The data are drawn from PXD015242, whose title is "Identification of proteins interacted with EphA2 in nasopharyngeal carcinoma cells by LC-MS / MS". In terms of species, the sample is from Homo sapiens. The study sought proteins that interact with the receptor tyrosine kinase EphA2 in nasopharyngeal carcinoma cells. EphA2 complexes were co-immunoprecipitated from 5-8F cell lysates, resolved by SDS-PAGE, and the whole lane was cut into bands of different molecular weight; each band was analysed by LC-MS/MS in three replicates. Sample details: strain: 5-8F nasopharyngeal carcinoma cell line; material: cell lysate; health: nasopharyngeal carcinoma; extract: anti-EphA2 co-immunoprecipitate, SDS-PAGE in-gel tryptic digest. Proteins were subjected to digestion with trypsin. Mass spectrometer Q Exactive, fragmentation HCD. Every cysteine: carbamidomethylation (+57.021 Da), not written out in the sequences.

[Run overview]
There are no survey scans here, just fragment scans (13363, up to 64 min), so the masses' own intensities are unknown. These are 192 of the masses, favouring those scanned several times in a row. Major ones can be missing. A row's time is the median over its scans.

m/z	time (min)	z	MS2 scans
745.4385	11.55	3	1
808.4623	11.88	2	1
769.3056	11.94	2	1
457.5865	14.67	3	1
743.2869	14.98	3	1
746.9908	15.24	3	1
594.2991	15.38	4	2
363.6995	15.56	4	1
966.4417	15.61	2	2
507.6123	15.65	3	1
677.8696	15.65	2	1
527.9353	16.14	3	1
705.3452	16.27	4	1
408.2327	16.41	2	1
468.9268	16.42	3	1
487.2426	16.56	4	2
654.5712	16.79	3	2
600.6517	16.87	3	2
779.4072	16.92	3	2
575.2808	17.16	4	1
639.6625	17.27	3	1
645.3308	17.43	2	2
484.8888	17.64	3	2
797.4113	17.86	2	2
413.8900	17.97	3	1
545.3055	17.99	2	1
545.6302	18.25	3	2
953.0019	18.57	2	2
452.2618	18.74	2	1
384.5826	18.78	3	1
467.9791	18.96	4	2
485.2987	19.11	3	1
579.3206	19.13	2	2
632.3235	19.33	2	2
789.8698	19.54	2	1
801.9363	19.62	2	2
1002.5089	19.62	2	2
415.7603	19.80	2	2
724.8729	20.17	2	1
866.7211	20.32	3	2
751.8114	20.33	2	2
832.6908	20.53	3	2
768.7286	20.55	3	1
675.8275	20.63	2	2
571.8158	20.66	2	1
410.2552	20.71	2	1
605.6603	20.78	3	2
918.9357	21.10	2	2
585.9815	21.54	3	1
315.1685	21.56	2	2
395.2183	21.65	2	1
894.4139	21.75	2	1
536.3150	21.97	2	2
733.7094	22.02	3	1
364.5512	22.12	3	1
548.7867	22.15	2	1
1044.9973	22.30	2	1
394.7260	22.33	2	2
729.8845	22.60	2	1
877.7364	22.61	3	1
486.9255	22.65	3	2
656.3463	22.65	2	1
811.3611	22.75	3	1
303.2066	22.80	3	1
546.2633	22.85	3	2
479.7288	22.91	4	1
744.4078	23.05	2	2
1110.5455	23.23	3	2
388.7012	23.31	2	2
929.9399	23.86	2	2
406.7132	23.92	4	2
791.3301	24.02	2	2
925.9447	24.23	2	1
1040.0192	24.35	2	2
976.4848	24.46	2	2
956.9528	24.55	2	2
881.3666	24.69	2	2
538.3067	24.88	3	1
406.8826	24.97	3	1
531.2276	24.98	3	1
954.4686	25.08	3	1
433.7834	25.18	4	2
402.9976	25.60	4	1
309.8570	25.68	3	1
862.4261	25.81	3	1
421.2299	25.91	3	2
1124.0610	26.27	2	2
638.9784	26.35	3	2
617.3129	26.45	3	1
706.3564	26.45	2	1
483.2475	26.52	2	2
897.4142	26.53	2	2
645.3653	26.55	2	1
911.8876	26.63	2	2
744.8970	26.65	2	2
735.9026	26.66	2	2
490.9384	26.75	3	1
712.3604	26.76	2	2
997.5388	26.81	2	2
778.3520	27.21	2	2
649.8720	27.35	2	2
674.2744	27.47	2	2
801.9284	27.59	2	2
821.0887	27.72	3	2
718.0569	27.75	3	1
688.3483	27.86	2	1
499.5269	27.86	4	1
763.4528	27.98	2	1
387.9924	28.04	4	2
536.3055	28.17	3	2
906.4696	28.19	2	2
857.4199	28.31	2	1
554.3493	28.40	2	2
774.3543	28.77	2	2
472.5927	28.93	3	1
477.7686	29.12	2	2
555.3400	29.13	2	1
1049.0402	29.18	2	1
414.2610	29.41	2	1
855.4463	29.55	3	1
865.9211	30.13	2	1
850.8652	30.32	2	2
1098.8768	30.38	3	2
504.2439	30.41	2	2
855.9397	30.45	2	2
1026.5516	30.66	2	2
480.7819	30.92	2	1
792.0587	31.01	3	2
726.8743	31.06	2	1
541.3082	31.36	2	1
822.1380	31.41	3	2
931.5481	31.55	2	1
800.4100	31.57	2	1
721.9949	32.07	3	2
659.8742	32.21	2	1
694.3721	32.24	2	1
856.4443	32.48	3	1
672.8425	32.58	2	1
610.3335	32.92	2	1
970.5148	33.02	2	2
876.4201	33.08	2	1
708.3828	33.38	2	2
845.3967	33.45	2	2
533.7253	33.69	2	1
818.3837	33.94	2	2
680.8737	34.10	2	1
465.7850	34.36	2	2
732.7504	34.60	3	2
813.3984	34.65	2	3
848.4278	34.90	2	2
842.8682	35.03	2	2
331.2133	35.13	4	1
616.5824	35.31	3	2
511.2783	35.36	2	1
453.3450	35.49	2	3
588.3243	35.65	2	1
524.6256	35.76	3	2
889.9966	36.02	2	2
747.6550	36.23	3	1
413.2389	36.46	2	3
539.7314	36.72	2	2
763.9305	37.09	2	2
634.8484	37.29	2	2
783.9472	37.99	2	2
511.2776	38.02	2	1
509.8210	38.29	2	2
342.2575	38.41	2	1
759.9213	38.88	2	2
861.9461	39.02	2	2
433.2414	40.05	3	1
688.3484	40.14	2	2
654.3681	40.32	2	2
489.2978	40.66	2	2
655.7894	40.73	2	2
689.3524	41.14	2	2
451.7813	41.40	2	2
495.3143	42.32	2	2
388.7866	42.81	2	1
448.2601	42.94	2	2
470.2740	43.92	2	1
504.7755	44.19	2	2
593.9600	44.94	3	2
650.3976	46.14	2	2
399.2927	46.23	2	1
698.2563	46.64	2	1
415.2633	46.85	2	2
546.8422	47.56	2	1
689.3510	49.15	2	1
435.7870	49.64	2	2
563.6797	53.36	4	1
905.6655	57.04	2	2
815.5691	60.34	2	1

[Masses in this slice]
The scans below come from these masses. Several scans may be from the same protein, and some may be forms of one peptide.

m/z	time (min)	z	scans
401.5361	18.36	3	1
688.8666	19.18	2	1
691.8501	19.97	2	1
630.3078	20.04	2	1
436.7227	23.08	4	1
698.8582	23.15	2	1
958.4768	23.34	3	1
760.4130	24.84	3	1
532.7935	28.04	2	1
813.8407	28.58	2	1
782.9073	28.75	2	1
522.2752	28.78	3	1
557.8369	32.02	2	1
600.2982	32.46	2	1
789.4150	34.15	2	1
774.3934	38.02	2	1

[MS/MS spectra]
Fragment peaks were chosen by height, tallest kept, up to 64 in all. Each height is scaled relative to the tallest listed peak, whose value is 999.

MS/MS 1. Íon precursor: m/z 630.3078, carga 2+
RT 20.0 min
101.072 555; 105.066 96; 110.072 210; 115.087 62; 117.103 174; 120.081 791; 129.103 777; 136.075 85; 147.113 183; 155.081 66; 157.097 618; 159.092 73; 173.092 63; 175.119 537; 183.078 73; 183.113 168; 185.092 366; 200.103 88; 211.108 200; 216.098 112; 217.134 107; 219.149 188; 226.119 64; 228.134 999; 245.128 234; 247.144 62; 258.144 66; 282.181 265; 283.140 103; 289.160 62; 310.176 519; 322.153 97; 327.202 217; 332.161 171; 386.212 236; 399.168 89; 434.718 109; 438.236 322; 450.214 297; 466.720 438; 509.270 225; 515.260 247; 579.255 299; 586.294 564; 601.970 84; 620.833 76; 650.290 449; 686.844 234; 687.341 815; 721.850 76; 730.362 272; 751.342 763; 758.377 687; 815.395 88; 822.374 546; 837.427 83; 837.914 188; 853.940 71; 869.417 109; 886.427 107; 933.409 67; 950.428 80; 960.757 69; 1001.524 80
Top hit: (pyro)-QVVQATAEQM(ox)R (prob. 99%)
From: Ubiquitin-associated protein 2 (UBAP2, Q5T6F2)
Interpreted peaks:
- y1, 175.12
- y2, 322.15
- y3, 450.21
- y4, 579.26
- y5, 650.29
- y6, 751.34
- y7, 822.37
- y8, 950.43
- b2, 211.11
- b3, 310.18
- b4, 438.24
- b5, 509.27
- y3-CH4SO, 386.21
- y4-CH4SO, 515.26
- y5-CH4SO, 586.29
- y6-CH4SO, 687.34
- y7-CH4SO, 758.38
- y8-NH3, 933.41
- y8-H2O²⁺, 466.72
- a2, 183.11
- a3, 282.18
- int(VVQ), 327.20
- Imm-Q, 101.07

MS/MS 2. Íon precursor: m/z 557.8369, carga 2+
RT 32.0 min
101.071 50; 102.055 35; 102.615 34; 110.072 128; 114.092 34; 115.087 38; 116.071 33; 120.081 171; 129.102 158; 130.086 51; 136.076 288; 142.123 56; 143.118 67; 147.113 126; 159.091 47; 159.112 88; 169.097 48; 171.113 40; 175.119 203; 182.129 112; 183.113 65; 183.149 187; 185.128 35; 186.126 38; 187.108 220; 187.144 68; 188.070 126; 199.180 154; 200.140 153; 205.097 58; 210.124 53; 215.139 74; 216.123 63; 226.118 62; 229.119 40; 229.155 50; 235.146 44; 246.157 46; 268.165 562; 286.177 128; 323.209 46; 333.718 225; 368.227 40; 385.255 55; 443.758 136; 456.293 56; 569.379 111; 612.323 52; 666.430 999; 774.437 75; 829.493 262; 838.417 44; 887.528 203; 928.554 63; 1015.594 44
Top hit: VSVYPLAPLR (prob. 99%)
From: Nuclear exosome regulator NRDE2 (NRDE2, Q9H7Z3)
Interpreted peaks:
- y1, 175.12
- y3, 385.26
- y4, 456.29
- y5, 569.38
- y6, 666.43
- y6²⁺, 333.72
- y7, 829.49
- y8, 928.55
- y9, 1015.59
- b2, 187.11
- b3, 286.18
- y3-NH3, 368.23
- b2-H2O, 169.10
- b3-H2O, 268.17
- a2, 159.11
- int(LA), 185.13
- Imm-Y, 136.08

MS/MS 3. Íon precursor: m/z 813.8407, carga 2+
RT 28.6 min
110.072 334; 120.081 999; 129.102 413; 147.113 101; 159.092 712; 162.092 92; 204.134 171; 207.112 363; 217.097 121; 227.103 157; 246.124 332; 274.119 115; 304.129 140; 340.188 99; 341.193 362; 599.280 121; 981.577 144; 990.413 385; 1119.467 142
Top hit: FSSWEDFEEEHGK (prob. 99%)
From: Chromodomain-helicase-DNA-binding protein 1 (CHD1, O14646)
Interpreted peaks:
- y1, 147.11
- y2, 204.13
- y3, 341.19
- y5, 599.28
- y8, 990.41
- y9, 1119.47
- y1-H2O, 129.10
- b2-H2O, 217.10
- b3-H2O, 304.13
- a2, 207.11
- int(SW-CO), 246.12
- int(SW), 274.12
- Imm-H, 110.07
- Imm-F, 120.08
- Imm-W, 159.09

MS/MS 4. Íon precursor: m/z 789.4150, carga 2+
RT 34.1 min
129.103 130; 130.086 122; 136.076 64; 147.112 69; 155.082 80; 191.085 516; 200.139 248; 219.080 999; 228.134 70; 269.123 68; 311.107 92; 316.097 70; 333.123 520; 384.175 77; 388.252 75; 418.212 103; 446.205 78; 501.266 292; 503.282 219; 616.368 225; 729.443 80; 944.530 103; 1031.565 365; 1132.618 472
Top hit: M(ox)ANITSSQILDQLK (prob. 99%)
From: Ubiquitin-associated protein 2 (UBAP2, Q5T6F2)
Interpreted peaks:
- y1, 147.11
- y3, 388.25
- y4, 503.28
- y5, 616.37
- y6, 729.44
- y8, 944.53
- y9, 1031.57
- y10, 1132.62
- b2, 219.08
- b3, 333.12
- b4, 446.21
- y1-H2O, 129.10
- y1-NH3, 130.09
- b2-CH4SO, 155.08
- b3-CH4SO, 269.12
- b3-NH3, 316.10
- a2, 191.09
- a4, 418.21
- int(NI-CO), 200.14
- int(NI), 228.13

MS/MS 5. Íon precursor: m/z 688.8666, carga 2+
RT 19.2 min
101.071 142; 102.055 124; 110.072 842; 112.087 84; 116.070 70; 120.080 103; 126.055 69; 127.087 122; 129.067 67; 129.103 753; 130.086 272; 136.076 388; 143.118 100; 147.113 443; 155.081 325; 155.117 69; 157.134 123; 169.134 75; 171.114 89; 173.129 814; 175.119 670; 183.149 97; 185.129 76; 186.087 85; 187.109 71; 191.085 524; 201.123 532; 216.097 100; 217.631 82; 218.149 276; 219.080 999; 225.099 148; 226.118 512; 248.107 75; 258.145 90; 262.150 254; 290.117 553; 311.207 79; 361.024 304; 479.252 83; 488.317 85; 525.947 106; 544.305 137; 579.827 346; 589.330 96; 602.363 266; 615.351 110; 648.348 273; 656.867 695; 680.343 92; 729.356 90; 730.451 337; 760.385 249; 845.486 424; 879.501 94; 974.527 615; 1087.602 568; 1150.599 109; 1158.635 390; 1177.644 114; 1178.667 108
Top hit: M(ox)AALEDKNSLLR (prob. 99%)
From: Liprin-alpha-1 (PPFIA1, Q13136)
Interpreted peaks:
- y1, 175.12
- y4, 488.32
- y5, 602.36
- y6, 730.45
- y7, 845.49
- y8, 974.53
- y9, 1087.60
- y9²⁺, 544.31
- y10, 1158.64
- y10²⁺, 579.83
- y11²⁺, 615.35
- b2, 219.08
- b3, 290.12
- y8-NH3²⁺, 479.25
- b2-CH4SO, 155.08
- b3-CH4SO, 226.12
- a2, 191.09
- precursor-CH4SO²⁺, 656.87
- precursor-NH3²⁺, 680.34
- Imm-E, 102.06
- Imm-R-NH3, 112.09

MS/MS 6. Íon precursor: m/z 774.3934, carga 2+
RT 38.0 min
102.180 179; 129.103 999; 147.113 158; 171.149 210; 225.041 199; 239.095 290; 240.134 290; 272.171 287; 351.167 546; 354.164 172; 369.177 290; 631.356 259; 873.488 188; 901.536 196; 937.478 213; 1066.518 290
Top hit: (pyro)-QKELEEIYM(ox)LPR (prob. 90%)
From: Chromodomain-helicase-DNA-binding protein 1 (CHD1, O14646) (or a close relative)
Interpreted peaks:
- y2, 272.17
- y7, 937.48
- y8, 1066.52
- b2, 240.13
- b3, 369.18
- y5-CH4SO, 631.36
- b3-H2O, 351.17

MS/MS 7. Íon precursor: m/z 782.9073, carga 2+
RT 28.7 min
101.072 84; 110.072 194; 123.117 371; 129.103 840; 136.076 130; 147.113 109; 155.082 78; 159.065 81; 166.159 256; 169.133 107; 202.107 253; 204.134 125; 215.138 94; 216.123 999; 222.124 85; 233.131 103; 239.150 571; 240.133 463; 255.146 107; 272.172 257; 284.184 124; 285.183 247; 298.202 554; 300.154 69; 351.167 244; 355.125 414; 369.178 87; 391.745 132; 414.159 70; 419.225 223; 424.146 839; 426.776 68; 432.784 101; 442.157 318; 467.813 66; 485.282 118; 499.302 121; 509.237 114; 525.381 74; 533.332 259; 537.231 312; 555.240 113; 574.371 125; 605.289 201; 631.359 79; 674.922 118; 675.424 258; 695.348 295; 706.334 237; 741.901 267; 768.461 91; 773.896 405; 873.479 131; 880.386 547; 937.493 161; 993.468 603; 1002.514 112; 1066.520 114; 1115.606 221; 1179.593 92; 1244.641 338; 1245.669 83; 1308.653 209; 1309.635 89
Against scan 6, this peptide measures about 17.03 Da heavier. Recurring here: that scan's y2, y7 and y8.
Top hit: QKELEEIYM(ox)LPR (prob. 99%)
From: Chromodomain-helicase-DNA-binding protein 1 (CHD1, O14646) (or a close relative)
Interpreted peaks:
- y2, 272.17
- y5, 695.35
- y7, 937.49
- y8, 1066.52
- y9, 1179.59
- y10, 1308.65
- y2-NH3, 255.15
- y5-CH4SO, 631.36
- y7-CH4SO, 873.48
- y9-CH4SO, 1115.61
- b2-H2O, 239.15
- b2-NH3, 240.13
- b3-NH3, 369.18
- a1, 101.07
- precursor-H2O²⁺, 773.90
- Imm-Y, 136.08

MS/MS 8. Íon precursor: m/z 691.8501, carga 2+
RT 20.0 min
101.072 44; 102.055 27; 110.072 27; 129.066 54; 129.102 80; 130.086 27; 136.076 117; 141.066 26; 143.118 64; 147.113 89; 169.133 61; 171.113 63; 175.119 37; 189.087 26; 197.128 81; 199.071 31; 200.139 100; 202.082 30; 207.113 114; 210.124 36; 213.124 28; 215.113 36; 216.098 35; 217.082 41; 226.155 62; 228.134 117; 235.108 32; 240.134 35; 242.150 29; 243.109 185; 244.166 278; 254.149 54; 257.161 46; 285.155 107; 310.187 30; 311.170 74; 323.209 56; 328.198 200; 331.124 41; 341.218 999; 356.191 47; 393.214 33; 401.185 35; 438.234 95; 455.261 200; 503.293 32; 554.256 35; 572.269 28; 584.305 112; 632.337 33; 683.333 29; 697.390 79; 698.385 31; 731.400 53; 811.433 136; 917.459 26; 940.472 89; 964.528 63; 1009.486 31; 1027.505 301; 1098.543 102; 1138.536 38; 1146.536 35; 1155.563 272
Top hit: GGIGASENLENPPK (prob. 99%)
From: Protein transport protein Sec16A (SEC16A, O15027)
Interpreted peaks:
- y1, 147.11
- y2, 244.17
- y3, 341.22
- y4, 455.26
- y5, 584.31
- y6, 697.39
- y7, 811.43
- y8, 940.47
- y9, 1027.51
- y10, 1098.54
- y11, 1155.56
- b3, 228.13
- b4, 285.16
- b5, 356.19
- b7, 572.27
- y1-H2O, 129.10
- y1-NH3, 130.09
- y2-H2O, 226.16
- y3-H2O, 323.21
- y4-NH3, 438.23
- y9-H2O, 1009.49
- y11-NH3, 1138.54
- b3-H2O, 210.12
- b7-H2O, 554.26
- a3, 200.14
- a4, 257.16
- a5, 328.20
- precursor-NH3²⁺, 683.33
- int(GA-CO), 101.07
- int(GA), 129.07
- int(GI-CO), 143.12
- int(GI), 171.11
- int(SE-CO), 189.09
- int(SE-H2O), 199.07
- int(GAS), 216.10
- int(SE), 217.08
- int(IGA), 242.15
- int(SEN), 331.12
- Imm-E, 102.06

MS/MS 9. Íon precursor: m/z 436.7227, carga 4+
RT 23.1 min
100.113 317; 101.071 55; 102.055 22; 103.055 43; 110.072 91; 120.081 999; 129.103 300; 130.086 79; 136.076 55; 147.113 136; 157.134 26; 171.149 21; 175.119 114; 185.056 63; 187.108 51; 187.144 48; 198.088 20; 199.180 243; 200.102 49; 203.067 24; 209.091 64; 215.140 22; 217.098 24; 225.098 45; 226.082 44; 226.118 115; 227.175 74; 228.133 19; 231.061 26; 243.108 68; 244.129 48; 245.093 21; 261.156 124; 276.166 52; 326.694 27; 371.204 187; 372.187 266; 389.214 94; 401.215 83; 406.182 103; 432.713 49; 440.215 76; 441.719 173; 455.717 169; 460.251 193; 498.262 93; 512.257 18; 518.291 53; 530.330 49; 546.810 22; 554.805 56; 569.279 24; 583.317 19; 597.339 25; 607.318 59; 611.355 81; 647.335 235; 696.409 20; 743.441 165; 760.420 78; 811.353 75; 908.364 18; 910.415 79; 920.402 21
Top hit: DDTHKVDVINFAQNK (prob. 99%)
From: Protein transport protein Sec16A (SEC16A, O15027)
Interpreted peaks:
- y1, 147.11
- y2, 261.16
- y3, 389.21
- y4, 460.25
- y5, 607.32
- b2, 231.06
- b7, 811.35
- b7²⁺, 406.18
- b8²⁺, 455.72
- b9²⁺, 512.26
- b10²⁺, 569.28
- y1-H2O, 129.10
- y1-NH3, 130.09
- y2-NH3, 244.13
- y3-H2O, 371.20
- y3-NH3, 372.19
- b4-H2O²⁺, 226.08
- a2, 203.07
- int(AQ), 200.10
- int(IN), 228.13
- int(QN), 243.11
- Imm-Q, 101.07
- Imm-H, 110.07
- Imm-F, 120.08

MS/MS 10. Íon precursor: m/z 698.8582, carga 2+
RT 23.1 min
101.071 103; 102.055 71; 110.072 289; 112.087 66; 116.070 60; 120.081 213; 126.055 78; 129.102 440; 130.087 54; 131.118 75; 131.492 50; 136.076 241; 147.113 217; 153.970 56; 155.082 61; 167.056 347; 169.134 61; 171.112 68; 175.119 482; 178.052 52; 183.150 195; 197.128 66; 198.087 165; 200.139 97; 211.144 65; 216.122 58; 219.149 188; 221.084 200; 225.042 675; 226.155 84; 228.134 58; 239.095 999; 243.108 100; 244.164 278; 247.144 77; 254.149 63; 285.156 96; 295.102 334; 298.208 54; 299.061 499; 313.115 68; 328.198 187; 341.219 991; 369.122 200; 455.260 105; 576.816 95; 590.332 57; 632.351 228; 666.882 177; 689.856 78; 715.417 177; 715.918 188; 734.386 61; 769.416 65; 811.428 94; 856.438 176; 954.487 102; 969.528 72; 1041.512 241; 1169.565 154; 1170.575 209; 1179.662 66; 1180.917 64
Against scan 8, this peptide measures about 14.02 Da heavier. The peaks in common include that scan's b3, b4, y1, y2, y3, y4 and y7. Moved by the same mass: scan 8's y8 to 954.49, y9 to 1041.51, y11 to 1169.57.
Top hit: GGIGASE(me)NLENPPK (prob. 85%)
From: Protein transport protein Sec16A (SEC16A, O15027)
Interpreted peaks:
- y1, 147.11
- y2, 244.16
- y3, 341.22
- y4, 455.26
- y7, 811.43
- y8, 954.49
- y9, 1041.51
- y11, 1169.57
- b3, 228.13
- b4, 285.16
- y1-H2O, 129.10
- y1-NH3, 130.09
- y2-H2O, 226.16
- a3, 200.14
- precursor-H2O²⁺, 689.86
- Imm-E, 102.06
- y11 iso1, 1170.58

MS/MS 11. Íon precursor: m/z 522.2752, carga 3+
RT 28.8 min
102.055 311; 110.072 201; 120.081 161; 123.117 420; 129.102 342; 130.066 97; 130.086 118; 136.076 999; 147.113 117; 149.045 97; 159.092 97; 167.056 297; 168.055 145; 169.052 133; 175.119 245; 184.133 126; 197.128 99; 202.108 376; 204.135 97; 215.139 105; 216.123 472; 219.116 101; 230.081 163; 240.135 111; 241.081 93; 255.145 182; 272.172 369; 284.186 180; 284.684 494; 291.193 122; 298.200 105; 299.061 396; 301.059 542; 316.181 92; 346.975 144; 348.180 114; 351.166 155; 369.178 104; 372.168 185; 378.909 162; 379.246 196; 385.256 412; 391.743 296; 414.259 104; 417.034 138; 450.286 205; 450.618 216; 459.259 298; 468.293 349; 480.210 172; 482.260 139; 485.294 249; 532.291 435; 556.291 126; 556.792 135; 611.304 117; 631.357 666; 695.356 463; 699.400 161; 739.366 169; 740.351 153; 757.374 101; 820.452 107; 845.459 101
Top hit: QKELEEIYM(ox)LPR (prob. 99%)
From: Chromodomain-helicase-DNA-binding protein 1 (CHD1, O14646) (or a close relative)
Interpreted peaks:
- y1, 175.12
- y2, 272.17
- y3, 385.26
- y4, 532.29
- y5, 695.36
- y5²⁺, 348.18
- b6, 757.37
- y2-NH3, 255.15
- y4-CH4SO, 468.29
- y5-CH4SO, 631.36
- y5-CH4SO²⁺, 316.18
- b2-NH3, 240.14
- b2-H2O²⁺, 120.08
- b3-NH3, 369.18
- b4-NH3, 482.26
- b5-NH3, 611.30
- b6-H2O, 739.37
- b6-NH3, 740.35
- Imm-E, 102.06
- Imm-Y, 136.08

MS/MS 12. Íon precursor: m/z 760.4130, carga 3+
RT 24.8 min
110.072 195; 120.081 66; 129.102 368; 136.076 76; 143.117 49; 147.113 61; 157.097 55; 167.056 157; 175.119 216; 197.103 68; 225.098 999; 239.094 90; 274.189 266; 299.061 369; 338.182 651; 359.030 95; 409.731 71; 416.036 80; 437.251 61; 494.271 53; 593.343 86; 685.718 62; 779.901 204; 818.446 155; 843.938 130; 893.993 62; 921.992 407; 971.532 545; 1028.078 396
Top hit: SHLVGVKPFEADRANVVGEVR (prob. 90%)
From: Protein transport protein Sec16A (SEC16A, O15027)
Interpreted peaks:
- y1, 175.12
- y2, 274.19
- y14²⁺, 779.90
- y15²⁺, 843.94
- y17²⁺, 921.99
- y18²⁺, 971.53
- y19²⁺, 1028.08
- y19³⁺, 685.72
- b2, 225.10
- b3, 338.18
- b4, 437.25
- b5, 494.27
- b6, 593.34
- a2, 197.10
- int(VG-CO), 129.10
- int(VG), 157.10
- Imm-H, 110.07
- Imm-F, 120.08

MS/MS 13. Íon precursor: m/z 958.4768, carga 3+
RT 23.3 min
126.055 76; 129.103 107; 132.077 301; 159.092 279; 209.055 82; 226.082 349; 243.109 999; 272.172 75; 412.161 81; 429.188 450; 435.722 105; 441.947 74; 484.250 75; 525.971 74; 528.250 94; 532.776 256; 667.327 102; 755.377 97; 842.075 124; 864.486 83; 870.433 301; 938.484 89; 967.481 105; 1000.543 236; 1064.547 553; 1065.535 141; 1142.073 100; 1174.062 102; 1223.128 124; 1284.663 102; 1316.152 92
Top hit: NQWVNLNEPEEEKKAPPPPPTSM(ox)PK (prob. 90%)
From: Protein transport protein Sec16A (SEC16A, O15027)
Interpreted peaks:
- y8, 870.43
- y8²⁺, 435.72
- y9, 967.48
- y9²⁺, 484.25
- y10, 1064.55
- y10²⁺, 532.78
- y17²⁺, 938.48
- y22²⁺, 1223.13
- y23²⁺, 1316.15
- b2, 243.11
- b3, 429.19
- b4, 528.25
- b6, 755.38
- y1-H2O, 129.10
- y10-CH4SO, 1000.54
- b2-NH3, 226.08
- b3-NH3, 412.16
- Imm-W, 159.09

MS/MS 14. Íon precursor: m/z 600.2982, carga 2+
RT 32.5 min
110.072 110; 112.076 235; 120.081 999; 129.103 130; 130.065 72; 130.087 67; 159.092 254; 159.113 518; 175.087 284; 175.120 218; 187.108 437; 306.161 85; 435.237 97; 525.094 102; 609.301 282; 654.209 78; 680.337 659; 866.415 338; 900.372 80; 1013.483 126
Top hit: SVFWASSPYR (prob. 99%)
From: Protein transport protein Sec16A (SEC16A, O15027)
Interpreted peaks:
- y1, 175.12
- y3, 435.24
- y5, 609.30
- y6, 680.34
- y7, 866.42
- y8, 1013.48
- b2, 187.11
- a2, 159.11
- Imm-F, 120.08
- Imm-W, 159.09

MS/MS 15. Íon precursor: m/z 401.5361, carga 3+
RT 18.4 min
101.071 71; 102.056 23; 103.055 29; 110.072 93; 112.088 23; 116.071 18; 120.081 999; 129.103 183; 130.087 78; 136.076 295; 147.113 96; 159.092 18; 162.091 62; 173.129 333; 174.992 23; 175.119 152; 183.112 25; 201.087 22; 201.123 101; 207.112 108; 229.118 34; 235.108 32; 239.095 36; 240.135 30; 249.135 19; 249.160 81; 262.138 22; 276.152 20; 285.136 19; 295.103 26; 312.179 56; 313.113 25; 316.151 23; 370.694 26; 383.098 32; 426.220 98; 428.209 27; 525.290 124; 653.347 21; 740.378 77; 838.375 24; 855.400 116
Top hit: FSLDSQVNHR (prob. 99%)
From: Probable helicase senataxin (SETX, Q7Z333)
Interpreted peaks:
- y1, 175.12
- y2, 312.18
- y3, 426.22
- y4, 525.29
- y5, 653.35
- y6, 740.38
- y6²⁺, 370.69
- y7, 855.40
- y7²⁺, 428.21
- b2, 235.11
- y7-NH3, 838.38
- a2, 207.11
- int(SL-CO), 173.13
- int(SL-H2O), 183.11
- int(SL), 201.12
- int(LD), 229.12
- int(SLD), 316.15
- Imm-Q, 101.07
- Imm-H, 110.07
- Imm-R-NH3, 112.09
- Imm-F, 120.08

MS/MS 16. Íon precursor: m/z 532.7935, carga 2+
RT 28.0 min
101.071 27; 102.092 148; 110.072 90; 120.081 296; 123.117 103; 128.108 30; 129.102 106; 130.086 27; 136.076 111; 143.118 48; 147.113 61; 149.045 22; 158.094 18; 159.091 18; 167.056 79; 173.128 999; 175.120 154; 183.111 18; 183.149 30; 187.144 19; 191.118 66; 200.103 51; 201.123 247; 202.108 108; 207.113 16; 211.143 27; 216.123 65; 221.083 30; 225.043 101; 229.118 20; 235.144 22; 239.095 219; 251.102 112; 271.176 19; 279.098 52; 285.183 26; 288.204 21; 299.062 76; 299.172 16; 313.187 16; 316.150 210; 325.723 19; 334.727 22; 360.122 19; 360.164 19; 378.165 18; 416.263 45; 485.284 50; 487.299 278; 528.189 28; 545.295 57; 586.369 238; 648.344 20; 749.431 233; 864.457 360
Top hit: SLDYVAQLR (prob. 99%)
From: Probable helicase senataxin (SETX, Q7Z333)
Interpreted peaks:
- y1, 175.12
- y2, 288.20
- y3, 416.26
- y4, 487.30
- y5, 586.37
- y6, 749.43
- y7, 864.46
- b2, 201.12
- b3, 316.15
- y1-NH3, 158.09
- y2-NH3, 271.18
- b2-H2O, 183.11
- a2, 173.13
- int(AQ), 200.10
- int(LD), 229.12
- int(DY-CO), 251.10
- int(DY), 279.10
- int(VAQ), 299.17
- int(AQL), 313.19
- int(DYV), 378.17
- Imm-Q, 101.07
- Imm-Y, 136.08

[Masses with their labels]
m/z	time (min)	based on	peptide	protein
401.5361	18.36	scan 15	FSLDSQVNHR	SETX
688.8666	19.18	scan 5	M(ox)AALEDKNSLLR	PPFIA1
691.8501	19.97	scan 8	GGIGASENLENPPK	SEC16A
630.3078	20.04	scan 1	(pyro)-QVVQATAEQM(ox)R	UBAP2
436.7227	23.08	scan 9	DDTHKVDVINFAQNK	SEC16A
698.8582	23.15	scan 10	GGIGASE(me)NLENPPK	SEC16A
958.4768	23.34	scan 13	NQWVNLNEPEEEKKAPPPPPTSM(ox)PK	SEC16A
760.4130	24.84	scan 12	SHLVGVKPFEADRANVVGEVR	SEC16A
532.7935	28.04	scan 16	SLDYVAQLR	SETX
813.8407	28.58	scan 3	FSSWEDFEEEHGK	CHD1
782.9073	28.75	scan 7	QKELEEIYM(ox)LPR	CHD1 (or a close relative)
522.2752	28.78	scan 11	QKELEEIYM(ox)LPR	CHD1 (or a close relative)
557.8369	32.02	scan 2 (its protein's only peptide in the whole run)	VSVYPLAPLR	NRDE2 (rests on one peptide)
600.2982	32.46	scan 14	SVFWASSPYR	SEC16A
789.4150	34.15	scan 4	M(ox)ANITSSQILDQLK	UBAP2
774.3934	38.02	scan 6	(pyro)-QKELEEIYM(ox)LPR	CHD1 (or a close relative)

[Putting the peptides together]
- Scans 1 and 4: 2 peptides of Ubiquitin-associated protein 2 (UBAP2, Q5T6F2). These scans cover residues 30-40 and 368-381 of its 1119 residues.
- Scans 3, 6, 7 and 11: 2 peptides of Chromodomain-helicase-DNA-binding protein 1 (CHD1, O14646). These scans cover residues 665-677 and 1061-1072 of its 1710 residues. 1 of the peptides could also come from a close relative.
- Scans 8, 9, 10, 12, 13 and 14: 5 peptides of Protein transport protein Sec16A (SEC16A, O15027). These scans cover residues 23-32, 616-636, 783-796, 1504-1518 and 2138-2162 of its 2357 residues.
- Scans 15 and 16: 2 peptides of Probable helicase senataxin (SETX, Q7Z333). These scans cover residues 1303-1311 and 2059-2068 of its 2677 residues.